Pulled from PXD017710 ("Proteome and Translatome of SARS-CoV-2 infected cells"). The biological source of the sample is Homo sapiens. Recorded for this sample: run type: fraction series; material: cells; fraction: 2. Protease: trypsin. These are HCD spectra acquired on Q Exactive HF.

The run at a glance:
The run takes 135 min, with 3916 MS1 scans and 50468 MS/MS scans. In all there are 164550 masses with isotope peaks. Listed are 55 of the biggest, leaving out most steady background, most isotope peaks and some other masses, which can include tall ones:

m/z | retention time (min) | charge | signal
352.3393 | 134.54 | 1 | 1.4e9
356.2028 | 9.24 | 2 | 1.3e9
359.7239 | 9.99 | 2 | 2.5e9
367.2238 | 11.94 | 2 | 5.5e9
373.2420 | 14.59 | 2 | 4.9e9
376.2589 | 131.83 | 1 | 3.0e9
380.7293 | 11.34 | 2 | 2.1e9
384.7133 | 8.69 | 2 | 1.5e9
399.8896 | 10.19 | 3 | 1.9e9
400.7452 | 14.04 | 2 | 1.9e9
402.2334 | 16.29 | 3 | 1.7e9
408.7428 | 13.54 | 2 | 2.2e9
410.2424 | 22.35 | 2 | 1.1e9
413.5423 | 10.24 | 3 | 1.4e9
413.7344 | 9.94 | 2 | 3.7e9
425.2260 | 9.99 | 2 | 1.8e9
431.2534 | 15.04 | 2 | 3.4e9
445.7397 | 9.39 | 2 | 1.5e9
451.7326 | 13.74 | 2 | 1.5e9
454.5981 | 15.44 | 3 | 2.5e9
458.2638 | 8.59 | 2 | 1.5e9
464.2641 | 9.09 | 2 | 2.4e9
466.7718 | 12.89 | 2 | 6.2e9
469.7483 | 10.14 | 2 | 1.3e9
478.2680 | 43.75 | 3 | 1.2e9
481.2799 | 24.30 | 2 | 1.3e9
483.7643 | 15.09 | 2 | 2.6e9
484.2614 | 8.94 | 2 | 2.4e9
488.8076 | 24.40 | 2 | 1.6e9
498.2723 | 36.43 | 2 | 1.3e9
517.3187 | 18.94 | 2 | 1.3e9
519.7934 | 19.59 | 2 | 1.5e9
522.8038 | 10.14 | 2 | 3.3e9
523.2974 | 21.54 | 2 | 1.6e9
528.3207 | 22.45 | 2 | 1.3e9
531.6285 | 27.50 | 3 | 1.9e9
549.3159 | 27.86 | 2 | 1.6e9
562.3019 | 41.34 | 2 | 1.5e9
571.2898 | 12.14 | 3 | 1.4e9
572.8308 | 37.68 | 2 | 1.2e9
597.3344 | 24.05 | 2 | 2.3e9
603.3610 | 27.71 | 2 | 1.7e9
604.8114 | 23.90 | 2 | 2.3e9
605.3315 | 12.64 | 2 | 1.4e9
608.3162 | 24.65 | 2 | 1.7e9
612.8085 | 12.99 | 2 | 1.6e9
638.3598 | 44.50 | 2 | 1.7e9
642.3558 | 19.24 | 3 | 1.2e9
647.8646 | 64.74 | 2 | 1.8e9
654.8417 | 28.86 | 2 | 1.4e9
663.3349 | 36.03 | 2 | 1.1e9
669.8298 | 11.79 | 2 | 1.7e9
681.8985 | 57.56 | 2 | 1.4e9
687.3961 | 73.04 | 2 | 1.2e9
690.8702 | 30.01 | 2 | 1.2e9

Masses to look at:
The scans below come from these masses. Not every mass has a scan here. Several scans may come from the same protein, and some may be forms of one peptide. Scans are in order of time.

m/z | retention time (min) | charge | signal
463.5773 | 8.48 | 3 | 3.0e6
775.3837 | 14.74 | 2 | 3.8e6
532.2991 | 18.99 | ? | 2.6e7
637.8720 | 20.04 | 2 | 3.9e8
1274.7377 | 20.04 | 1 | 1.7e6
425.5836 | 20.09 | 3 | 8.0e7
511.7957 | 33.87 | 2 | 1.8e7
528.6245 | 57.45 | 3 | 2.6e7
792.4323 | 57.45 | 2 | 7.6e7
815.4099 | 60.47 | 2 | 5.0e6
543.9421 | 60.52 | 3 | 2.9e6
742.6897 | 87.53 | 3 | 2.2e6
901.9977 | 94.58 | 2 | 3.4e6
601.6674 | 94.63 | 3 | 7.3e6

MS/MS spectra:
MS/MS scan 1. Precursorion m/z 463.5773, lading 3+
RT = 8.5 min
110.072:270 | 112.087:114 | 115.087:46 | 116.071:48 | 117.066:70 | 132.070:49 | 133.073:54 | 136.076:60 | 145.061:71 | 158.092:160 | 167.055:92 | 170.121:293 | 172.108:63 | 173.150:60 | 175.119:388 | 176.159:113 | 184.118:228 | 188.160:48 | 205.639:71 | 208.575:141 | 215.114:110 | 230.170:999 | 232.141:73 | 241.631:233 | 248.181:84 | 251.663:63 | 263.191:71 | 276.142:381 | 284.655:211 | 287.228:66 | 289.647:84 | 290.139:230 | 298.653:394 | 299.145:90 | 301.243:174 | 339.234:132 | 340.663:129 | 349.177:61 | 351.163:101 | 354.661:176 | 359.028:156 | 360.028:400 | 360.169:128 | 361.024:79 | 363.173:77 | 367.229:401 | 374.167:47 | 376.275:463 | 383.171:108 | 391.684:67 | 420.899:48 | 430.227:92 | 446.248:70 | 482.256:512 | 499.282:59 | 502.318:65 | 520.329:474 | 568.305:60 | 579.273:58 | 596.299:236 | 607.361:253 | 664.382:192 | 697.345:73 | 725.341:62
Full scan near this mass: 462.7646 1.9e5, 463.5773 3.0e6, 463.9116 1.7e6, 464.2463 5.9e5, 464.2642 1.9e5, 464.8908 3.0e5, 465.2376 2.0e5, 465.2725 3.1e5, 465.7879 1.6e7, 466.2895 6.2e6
Leading candidate: (tmt)-HDNEGSGSK(tmt) (99%)
Ion assignments: [(110.072, "immonium H"), (117.066, "int. GS-CO"), (145.061, "int. GS"), (184.118, "b1²⁺"), (230.170, "whole tag"), (241.631, "b2²⁺"), (251.663, "y3-H2O²⁺"), (289.647, "b3-H2O²⁺"), (290.139, "b3-NH3²⁺"), (298.653, "b3²⁺"), (339.234, "a1"), (354.661, "b4-NH3²⁺"), (363.173, "b4²⁺"), (367.229, "b1"), (376.275, "y1"), (383.171, "b5-NH3²⁺"), (391.684, "b5²⁺"), (482.256, "b2"), (502.318, "y3-H2O"), (520.329, "y3"), (568.305, "a3"), (579.273, "b3-NH3"), (596.299, "b3"), (607.361, "y4"), (664.382, "y5"), (697.345, "a4"), (725.341, "b4")]

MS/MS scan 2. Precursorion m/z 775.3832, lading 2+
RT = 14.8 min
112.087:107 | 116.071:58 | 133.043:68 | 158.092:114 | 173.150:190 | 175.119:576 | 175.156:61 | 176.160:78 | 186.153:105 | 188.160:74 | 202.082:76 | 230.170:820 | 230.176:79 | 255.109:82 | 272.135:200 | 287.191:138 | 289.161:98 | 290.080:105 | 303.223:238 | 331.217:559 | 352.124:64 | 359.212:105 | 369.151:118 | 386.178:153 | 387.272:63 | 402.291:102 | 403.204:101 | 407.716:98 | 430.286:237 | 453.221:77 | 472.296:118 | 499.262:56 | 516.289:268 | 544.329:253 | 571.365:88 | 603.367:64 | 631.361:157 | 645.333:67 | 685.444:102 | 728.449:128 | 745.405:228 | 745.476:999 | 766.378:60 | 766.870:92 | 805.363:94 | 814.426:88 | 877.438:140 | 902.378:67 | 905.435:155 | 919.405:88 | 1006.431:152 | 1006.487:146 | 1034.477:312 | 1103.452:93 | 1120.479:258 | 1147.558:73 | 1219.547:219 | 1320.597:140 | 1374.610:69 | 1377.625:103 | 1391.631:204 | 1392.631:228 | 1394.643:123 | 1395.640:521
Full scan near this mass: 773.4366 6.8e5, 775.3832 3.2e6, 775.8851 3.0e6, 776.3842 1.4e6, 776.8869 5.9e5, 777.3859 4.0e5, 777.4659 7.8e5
Leading candidate: (tmt)-TVNSNC(cam)EINNR (99%)
Ion assignments: [(112.087, "immonium R-NH3"), (133.043, "immonium C(cam)"), (158.092, "y1-NH3"), (175.119, "y1"), (202.082, "int. NS"), (230.170, "whole tag"), (272.135, "y2-NH3"), (289.161, "y2"), (290.080, "int. C(cam)E"), (303.223, "a1"), (331.217, "b1"), (386.178, "y3-NH3"), (402.291, "a2"), (403.204, "y3"), (430.286, "b2"), (499.262, "y4-NH3"), (516.289, "y4"), (544.329, "b3"), (603.367, "a4"), (631.361, "b4"), (645.333, "y5"), (745.405, "b5"), (766.378, "precursor-H2O²⁺"), (766.870, "precursor-NH3²⁺"), (805.363, "y6"), (877.438, "a6"), (902.378, "y7-NH3"), (905.435, "b6"), (919.405, "y7"), (1006.431, "y8"), (1006.487, "a7"), (1034.477, "b7"), (1103.452, "y9-NH3"), (1120.479, "y9"), (1147.558, "b8"), (1219.547, "y10")]

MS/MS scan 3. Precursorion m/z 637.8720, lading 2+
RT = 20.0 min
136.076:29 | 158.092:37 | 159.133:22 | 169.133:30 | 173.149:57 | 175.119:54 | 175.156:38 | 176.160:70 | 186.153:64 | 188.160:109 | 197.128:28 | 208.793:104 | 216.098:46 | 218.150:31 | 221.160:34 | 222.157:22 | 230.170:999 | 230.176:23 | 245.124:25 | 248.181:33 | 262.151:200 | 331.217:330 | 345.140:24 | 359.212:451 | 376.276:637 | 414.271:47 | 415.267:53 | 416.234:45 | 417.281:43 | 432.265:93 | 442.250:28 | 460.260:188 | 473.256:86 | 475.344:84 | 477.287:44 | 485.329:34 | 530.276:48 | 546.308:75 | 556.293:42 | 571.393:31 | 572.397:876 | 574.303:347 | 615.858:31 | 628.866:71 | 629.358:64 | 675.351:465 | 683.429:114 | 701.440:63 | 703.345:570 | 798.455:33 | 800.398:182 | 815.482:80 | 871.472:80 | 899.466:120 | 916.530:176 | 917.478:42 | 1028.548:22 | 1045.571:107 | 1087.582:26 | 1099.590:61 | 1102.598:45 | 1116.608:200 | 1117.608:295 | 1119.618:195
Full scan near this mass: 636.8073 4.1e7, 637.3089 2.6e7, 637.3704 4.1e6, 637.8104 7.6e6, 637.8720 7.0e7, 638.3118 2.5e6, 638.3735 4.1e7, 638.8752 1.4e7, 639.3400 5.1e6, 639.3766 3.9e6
Leading candidate: (tmt)-ETNEPVK(tmt) (99%)
Ion assignments: [(169.133, "int. PV-CO"), (197.128, "int. PV"), (216.098, "int. TN"), (230.170, "whole tag"), (331.217, "a1"), (345.140, "int. TNE"), (359.212, "b1"), (376.276, "y1"), (432.265, "a2"), (442.250, "b2-H2O"), (460.260, "b2"), (475.344, "y2"), (546.308, "a3"), (556.293, "b3-H2O"), (572.397, "y3"), (574.303, "b3"), (628.866, "precursor-H2O²⁺"), (629.358, "precursor-NH3²⁺"), (675.351, "a4"), (683.429, "y4-H2O"), (701.440, "y4"), (703.345, "b4"), (798.455, "y5-NH3"), (800.398, "b5"), (815.482, "y5"), (871.472, "a6"), (899.466, "b6"), (916.530, "y6")]

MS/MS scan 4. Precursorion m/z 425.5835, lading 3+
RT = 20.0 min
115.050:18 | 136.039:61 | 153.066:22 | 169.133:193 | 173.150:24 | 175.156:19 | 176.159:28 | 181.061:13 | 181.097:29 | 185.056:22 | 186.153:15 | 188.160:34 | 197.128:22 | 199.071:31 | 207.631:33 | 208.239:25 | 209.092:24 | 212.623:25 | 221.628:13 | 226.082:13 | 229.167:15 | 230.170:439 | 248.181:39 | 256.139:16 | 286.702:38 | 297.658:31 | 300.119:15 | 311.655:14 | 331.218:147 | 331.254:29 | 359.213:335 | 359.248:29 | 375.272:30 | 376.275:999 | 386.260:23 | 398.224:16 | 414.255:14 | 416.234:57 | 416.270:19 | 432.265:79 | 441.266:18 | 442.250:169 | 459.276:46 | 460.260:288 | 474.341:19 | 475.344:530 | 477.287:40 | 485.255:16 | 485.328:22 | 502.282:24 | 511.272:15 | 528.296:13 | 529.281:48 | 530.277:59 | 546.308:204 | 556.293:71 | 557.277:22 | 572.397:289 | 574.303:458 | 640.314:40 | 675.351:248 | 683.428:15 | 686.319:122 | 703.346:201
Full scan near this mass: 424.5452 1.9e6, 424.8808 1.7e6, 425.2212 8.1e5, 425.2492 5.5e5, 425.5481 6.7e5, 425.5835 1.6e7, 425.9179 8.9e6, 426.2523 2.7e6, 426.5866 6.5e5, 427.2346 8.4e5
The same neutral mass as scan 3, at another charge and at about the same time. Recurring here: that scan's b1, b2, b3, b4, y1, y2 and y3.
Leading candidate: (tmt)-ETNEPVK(tmt) (99%)
Ion assignments: [(169.133, "int. PV-CO"), (197.128, "int. PV"), (230.170, "whole tag"), (286.702, "y3²⁺"), (331.218, "a1"), (359.213, "b1"), (359.248, "y1-NH3"), (376.275, "y1"), (432.265, "a2"), (442.250, "b2-H2O"), (460.260, "b2"), (475.344, "y2"), (546.308, "a3"), (556.293, "b3-H2O"), (557.277, "b3-NH3"), (572.397, "y3"), (574.303, "b3"), (675.351, "a4"), (683.428, "y4-H2O"), (686.319, "b4-NH3"), (703.346, "b4")]

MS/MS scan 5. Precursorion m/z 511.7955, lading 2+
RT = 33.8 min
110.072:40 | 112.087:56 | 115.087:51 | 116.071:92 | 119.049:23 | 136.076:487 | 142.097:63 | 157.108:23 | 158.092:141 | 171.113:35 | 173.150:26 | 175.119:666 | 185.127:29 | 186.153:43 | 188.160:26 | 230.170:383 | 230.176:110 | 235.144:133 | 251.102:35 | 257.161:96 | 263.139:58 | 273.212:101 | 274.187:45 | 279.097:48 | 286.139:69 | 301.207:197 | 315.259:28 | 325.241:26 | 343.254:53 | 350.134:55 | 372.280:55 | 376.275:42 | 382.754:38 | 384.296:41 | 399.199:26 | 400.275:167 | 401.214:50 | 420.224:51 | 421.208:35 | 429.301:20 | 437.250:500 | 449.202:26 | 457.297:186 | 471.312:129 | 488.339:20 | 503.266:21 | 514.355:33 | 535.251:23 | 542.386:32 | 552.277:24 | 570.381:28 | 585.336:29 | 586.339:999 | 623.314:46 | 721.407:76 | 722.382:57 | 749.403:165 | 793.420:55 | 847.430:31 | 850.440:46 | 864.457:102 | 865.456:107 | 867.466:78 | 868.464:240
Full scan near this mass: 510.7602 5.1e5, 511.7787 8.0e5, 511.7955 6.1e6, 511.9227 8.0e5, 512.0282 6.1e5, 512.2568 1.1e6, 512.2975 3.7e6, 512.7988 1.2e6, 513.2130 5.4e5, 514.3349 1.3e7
Leading candidate: (tmt)-AVADYVR (99%)
Ion assignments: [(112.087, "immonium R-NH3"), (136.076, "immonium Y"), (157.108, "y1-H2O"), (158.092, "y1-NH3"), (171.113, "int. VA"), (175.119, "y1"), (230.170, "whole tag"), (235.144, "int. YV-CO"), (251.102, "int. DY-CO"), (257.161, "y2-NH3"), (263.139, "int. YV"), (273.212, "a1"), (274.187, "y2"), (279.097, "int. DY"), (286.139, "int. VAD"), (301.207, "b1"), (350.134, "int. ADY"), (372.280, "a2"), (400.275, "b2"), (420.224, "y3-NH3"), (437.250, "y3"), (449.202, "int. VADY"), (471.312, "b3"), (535.251, "y4-NH3"), (552.277, "y4"), (586.339, "b4"), (623.314, "y5"), (721.407, "a5"), (722.382, "y6"), (749.403, "b5")]

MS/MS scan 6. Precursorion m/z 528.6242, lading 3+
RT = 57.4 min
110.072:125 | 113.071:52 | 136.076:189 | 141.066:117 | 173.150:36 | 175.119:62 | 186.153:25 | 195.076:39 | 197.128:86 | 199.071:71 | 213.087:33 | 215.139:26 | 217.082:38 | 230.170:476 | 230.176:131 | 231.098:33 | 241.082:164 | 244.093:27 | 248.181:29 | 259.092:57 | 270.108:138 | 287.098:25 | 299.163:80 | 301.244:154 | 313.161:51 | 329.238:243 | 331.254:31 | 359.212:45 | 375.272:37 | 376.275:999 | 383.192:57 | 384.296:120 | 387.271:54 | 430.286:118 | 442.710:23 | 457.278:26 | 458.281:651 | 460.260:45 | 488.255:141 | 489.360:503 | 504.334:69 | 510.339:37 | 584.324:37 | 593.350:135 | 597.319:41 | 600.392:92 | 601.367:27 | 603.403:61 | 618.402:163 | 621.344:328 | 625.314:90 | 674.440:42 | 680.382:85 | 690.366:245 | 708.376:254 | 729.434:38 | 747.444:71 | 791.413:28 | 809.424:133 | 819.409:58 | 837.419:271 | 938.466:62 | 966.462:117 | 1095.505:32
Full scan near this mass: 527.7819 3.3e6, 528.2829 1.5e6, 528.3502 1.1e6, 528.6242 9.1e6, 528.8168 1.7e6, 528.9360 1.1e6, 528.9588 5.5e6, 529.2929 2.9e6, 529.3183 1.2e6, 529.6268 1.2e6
Leading candidate: (tmt)-VEYSEEELK(tmt) (99%)
Ion assignments: [(136.076, "immonium Y"), (199.071, "int. SE-H2O"), (217.082, "int. SE"), (230.170, "whole tag"), (231.098, "int. EE-CO"), (241.082, "int. EE-H2O"), (259.092, "int. EE"), (301.244, "a1"), (329.238, "b1"), (376.275, "y1"), (430.286, "a2"), (458.281, "b2"), (489.360, "y2"), (593.350, "a3"), (600.392, "y3-H2O"), (618.402, "y3"), (621.344, "b3"), (680.382, "a4"), (690.366, "b4-H2O"), (708.376, "b4"), (729.434, "y4-H2O"), (747.444, "y4"), (809.424, "a5"), (819.409, "b5-H2O"), (837.419, "b5"), (938.466, "a6"), (966.462, "b6"), (1095.505, "b7")]

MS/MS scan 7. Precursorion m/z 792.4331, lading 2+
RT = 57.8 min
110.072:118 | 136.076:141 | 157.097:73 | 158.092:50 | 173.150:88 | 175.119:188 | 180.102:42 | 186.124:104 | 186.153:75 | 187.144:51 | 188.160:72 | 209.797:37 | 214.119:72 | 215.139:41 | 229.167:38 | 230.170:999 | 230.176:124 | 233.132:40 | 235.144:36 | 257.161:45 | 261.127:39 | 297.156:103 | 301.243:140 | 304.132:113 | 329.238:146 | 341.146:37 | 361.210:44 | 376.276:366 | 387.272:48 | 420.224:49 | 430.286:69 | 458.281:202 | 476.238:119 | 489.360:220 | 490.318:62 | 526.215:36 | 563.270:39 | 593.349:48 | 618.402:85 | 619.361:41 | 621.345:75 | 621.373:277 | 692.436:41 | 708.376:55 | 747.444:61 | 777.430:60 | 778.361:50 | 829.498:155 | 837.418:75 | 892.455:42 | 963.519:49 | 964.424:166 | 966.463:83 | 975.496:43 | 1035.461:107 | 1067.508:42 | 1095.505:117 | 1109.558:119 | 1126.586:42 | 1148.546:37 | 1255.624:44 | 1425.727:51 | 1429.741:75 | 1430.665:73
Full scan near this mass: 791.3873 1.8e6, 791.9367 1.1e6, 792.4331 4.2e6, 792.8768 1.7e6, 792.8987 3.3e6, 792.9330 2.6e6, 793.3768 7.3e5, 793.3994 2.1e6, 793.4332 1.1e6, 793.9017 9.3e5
Same neutral mass as scan 6, in a different charge state and at about the same time. Recurring here: scan 6's b4, b5, b6, b7, y1, y2, y3 and y4.
Leading candidate: (tmt)-VEYSEEELK(tmt) (99%)
Ion assignments: [(136.076, "immonium Y"), (230.170, "whole tag"), (301.243, "a1"), (329.238, "b1"), (376.276, "y1"), (430.286, "a2"), (458.281, "b2"), (489.360, "y2"), (593.349, "a3"), (618.402, "y3"), (621.345, "b3"), (708.376, "b4"), (747.444, "y4"), (837.418, "b5"), (963.519, "y6"), (966.463, "b6"), (1067.508, "a7"), (1095.505, "b7"), (1109.558, "y7-NH3"), (1126.586, "y7"), (1255.624, "y8")]
Likely interfering peptide: (tmt)-MDSTNADALYVR/2 at m/z 792.90, with y1 175.119, b2 476.238, b3 563.270, y5 621.373, b5 778.361, b7 964.424, b8 1035.461, b9 1148.546

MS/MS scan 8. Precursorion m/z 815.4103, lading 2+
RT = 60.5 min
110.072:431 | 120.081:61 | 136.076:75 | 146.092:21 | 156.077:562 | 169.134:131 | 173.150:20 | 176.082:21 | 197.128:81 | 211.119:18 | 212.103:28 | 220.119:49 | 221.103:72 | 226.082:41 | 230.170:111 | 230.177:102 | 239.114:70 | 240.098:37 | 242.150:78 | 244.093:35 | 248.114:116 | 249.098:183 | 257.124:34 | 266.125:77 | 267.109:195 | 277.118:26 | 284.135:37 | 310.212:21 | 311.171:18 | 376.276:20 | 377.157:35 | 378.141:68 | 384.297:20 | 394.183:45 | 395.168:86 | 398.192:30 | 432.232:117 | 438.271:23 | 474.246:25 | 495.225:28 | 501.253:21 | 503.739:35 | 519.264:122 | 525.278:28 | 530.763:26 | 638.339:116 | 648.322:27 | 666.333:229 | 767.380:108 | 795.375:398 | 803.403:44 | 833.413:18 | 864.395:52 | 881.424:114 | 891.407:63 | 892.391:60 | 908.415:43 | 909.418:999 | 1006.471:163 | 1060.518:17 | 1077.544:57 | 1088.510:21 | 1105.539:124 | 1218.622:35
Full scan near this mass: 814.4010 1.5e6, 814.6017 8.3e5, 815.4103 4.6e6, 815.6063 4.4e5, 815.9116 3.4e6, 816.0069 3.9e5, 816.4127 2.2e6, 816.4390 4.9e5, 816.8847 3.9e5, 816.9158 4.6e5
Leading candidate: (tmt)-SDSFENPVLQQH (99%)
Ion assignments: [(110.072, "immonium H"), (120.081, "immonium F"), (156.077, "y1"), (169.134, "int. PV-CO"), (197.128, "int. PV"), (212.103, "int. NP"), (226.082, "int. EN-H2O"), (230.170, "whole tag"), (242.150, "int. LQ"), (244.093, "int. EN"), (257.124, "int. QQ"), (266.125, "y2-H2O"), (267.109, "y2-NH3"), (277.118, "int. FE"), (284.135, "y2"), (310.212, "int. PVL"), (311.171, "int. NPV"), (394.183, "y3-H2O"), (395.168, "y3-NH3"), (432.232, "b2"), (438.271, "int. PVLQ"), (501.253, "b3-H2O"), (519.264, "b3"), (525.278, "y4"), (638.339, "a4"), (648.322, "b4-H2O"), (666.333, "b4"), (767.380, "a5"), (795.375, "b5"), (881.424, "a6"), (891.407, "b6-H2O"), (892.391, "b6-NH3"), (909.418, "b6"), (1006.471, "b7"), (1077.544, "a8"), (1088.510, "b8-NH3"), (1105.539, "b8"), (1218.622, "b9")]

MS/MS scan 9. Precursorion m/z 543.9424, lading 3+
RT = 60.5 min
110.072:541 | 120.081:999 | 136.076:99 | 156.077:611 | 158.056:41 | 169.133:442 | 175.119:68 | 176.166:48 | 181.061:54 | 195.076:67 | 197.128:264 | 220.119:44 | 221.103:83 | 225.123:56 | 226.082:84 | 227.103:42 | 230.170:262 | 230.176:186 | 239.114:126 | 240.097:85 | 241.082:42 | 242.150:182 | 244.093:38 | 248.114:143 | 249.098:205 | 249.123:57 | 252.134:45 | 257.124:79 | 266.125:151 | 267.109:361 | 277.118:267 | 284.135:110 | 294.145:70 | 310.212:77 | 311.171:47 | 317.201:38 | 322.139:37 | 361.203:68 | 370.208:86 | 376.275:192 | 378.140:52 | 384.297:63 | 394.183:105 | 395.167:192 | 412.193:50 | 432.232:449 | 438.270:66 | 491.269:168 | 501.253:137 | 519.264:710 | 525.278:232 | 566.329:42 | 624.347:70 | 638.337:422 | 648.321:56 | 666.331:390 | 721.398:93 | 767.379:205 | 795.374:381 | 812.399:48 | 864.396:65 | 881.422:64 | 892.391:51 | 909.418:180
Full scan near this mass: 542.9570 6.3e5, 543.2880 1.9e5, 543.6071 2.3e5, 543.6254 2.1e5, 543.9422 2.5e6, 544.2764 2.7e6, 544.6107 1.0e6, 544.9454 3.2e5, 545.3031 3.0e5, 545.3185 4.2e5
The same neutral mass as scan 8, in a different charge state and at about the same time. Recurring here: that scan's b2, b3, b4, b5, b6, y1, y2 and y4.
Leading candidate: (tmt)-SDSFENPVLQQH (99%)
Ion assignments: [(110.072, "immonium H"), (120.081, "immonium F"), (156.077, "y1"), (169.133, "int. PV-CO"), (197.128, "int. PV"), (226.082, "int. EN-H2O"), (230.170, "whole tag"), (242.150, "int. LQ"), (244.093, "int. EN"), (249.123, "int. FE-CO"), (257.124, "int. QQ"), (266.125, "y2-H2O"), (267.109, "y2-NH3"), (277.118, "int. FE"), (284.135, "y2"), (310.212, "int. PVL"), (311.171, "int. NPV"), (317.201, "b1"), (361.203, "y6²⁺"), (370.208, "int. LQQ"), (394.183, "y3-H2O"), (395.167, "y3-NH3"), (412.193, "y3"), (432.232, "b2"), (438.270, "int. PVLQ"), (491.269, "a3"), (501.253, "b3-H2O"), (519.264, "b3"), (525.278, "y4"), (566.329, "int. PVLQQ"), (624.347, "y5"), (638.337, "a4"), (648.321, "b4-H2O"), (666.331, "b4"), (721.398, "y6"), (767.379, "a5"), (795.374, "b5"), (881.422, "a6"), (892.391, "b6-NH3"), (909.418, "b6")]

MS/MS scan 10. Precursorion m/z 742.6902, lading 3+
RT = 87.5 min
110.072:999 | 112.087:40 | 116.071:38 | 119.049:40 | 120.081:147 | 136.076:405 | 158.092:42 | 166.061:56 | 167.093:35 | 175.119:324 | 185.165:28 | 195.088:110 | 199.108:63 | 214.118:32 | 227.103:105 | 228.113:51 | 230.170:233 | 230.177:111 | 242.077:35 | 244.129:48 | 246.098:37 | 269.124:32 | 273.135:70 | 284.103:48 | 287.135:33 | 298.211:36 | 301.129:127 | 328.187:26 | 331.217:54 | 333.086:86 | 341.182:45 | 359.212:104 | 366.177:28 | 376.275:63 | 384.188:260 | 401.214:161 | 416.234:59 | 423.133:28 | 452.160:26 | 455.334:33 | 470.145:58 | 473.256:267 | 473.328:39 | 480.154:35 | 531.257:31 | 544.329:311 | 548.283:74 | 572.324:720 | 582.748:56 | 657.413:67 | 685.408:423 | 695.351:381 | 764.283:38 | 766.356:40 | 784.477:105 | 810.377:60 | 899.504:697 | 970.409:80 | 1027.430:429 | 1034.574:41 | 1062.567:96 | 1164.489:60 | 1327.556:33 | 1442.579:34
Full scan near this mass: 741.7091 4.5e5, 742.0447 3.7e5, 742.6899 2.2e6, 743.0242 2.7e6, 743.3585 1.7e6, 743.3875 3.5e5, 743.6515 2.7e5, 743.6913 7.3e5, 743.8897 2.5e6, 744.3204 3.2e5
Leading candidate: (tmt)-EGGVIVDYHGC(cam)DFFPER (99%)
Ion assignments: [(110.072, "immonium H"), (112.087, "immonium R-NH3"), (120.081, "immonium F"), (136.076, "immonium Y"), (158.092, "y1-NH3"), (167.093, "int. HG-CO"), (175.119, "y1"), (195.088, "int. HG"), (199.108, "int. PE-CO"), (214.118, "int. GGV"), (227.103, "int. PE"), (230.170, "whole tag"), (273.135, "int. YH-CO"), (287.135, "y2-NH3"), (301.129, "int. YH"), (328.187, "int. IVD"), (331.217, "a1"), (333.086, "int. GC(cam)D"), (359.212, "b1"), (384.188, "y3-NH3"), (401.214, "y3"), (416.234, "b2"), (423.133, "int. C(cam)DF"), (470.145, "int. HGC(cam)D"), (473.256, "b3"), (480.154, "int. GC(cam)DF"), (531.257, "y4-NH3"), (544.329, "a4"), (548.283, "y4"), (572.324, "b4"), (582.748, "y9²⁺"), (657.413, "a5"), (685.408, "b5"), (695.351, "y5"), (766.356, "b12²⁺"), (784.477, "b6"), (810.377, "y6"), (899.504, "b7"), (970.409, "y7"), (1027.430, "y8"), (1034.574, "a8"), (1062.567, "b8"), (1164.489, "y9"), (1327.556, "y10"), (1442.579, "y11")]

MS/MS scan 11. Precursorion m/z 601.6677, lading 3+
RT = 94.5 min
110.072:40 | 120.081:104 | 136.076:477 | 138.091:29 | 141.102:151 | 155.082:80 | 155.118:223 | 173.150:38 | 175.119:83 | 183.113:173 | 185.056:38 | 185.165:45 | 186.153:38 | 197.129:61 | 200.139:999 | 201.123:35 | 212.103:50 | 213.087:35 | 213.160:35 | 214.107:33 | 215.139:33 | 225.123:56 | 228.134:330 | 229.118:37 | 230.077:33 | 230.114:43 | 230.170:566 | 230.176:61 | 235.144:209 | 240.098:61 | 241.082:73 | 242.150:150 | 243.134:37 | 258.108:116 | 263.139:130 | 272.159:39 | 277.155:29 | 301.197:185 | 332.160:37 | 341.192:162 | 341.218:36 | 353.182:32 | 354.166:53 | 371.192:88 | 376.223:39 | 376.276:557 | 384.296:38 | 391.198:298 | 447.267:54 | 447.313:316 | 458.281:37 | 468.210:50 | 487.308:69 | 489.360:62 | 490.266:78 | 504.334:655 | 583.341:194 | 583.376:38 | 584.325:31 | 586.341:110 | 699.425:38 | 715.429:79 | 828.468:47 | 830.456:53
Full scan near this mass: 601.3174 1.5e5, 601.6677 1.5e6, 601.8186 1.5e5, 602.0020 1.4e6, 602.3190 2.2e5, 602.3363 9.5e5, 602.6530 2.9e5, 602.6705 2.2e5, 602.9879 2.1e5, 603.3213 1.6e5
Leading candidate: NIYVLQELDNPGAK(tmt) (99%)
Ion assignments: [(136.076, "immonium Y"), (155.082, "int. PG"), (185.165, "int. VL-CO"), (200.139, "a2"), (201.123, "int. LD-CO"), (212.103, "int. NP"), (213.160, "int. VL"), (215.139, "int. EL-CO"), (225.123, "int. EL-H2O"), (228.134, "b2"), (229.118, "int. LD"), (230.077, "int. DN"), (230.114, "int. QE-CO"), (230.170, "whole tag"), (235.144, "int. YV-CO"), (240.098, "int. QE-H2O"), (242.150, "int. LQ"), (243.134, "int. EL"), (258.108, "int. QE"), (263.139, "int. YV"), (277.155, "int. IY"), (301.197, "y4²⁺"), (341.218, "int. VLQ"), (353.182, "int. LQE-H2O"), (371.192, "int. LQE"), (376.223, "int. IYV"), (376.276, "y1"), (391.198, "b3"), (447.313, "y2"), (487.308, "y3-NH3"), (490.266, "b4"), (504.334, "y3"), (583.376, "y4-H2O"), (715.429, "y5"), (830.456, "y6")]

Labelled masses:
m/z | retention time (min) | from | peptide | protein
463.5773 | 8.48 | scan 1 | (tmt)-HDNEGSGSK(tmt) | XRCC6
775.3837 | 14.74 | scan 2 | (tmt)-TVNSNC(cam)EINNR | PCM1
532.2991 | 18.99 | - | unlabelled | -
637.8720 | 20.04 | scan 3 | (tmt)-ETNEPVK(tmt) | XRCC6
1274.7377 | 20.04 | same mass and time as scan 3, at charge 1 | (tmt)-ETNEPVK(tmt) | XRCC6
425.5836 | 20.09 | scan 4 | (tmt)-ETNEPVK(tmt) | XRCC6
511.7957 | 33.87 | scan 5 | (tmt)-AVADYVR | FAM120A
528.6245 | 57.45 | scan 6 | (tmt)-VEYSEEELK(tmt) | XRCC6
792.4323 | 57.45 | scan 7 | (tmt)-VEYSEEELK(tmt) | XRCC6
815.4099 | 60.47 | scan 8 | (tmt)-SDSFENPVLQQH | XRCC6
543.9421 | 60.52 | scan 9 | (tmt)-SDSFENPVLQQH | XRCC6
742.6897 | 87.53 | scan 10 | (tmt)-EGGVIVDYHGC(cam)DFFPER | AK6
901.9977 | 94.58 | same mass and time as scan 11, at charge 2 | NIYVLQELDNPGAK(tmt) | XRCC6
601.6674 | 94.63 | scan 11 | NIYVLQELDNPGAK(tmt) | XRCC6

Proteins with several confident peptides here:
- Scans 1, 3, 4, 6, 7, 8, 9 and 11: 5 peptides of X-ray repair cross-complementing protein 6 (XRCC6, P12956). These scans cover residues 101-114, 291-297, 475-486, 545-553 and 557-565 of its 609 residues.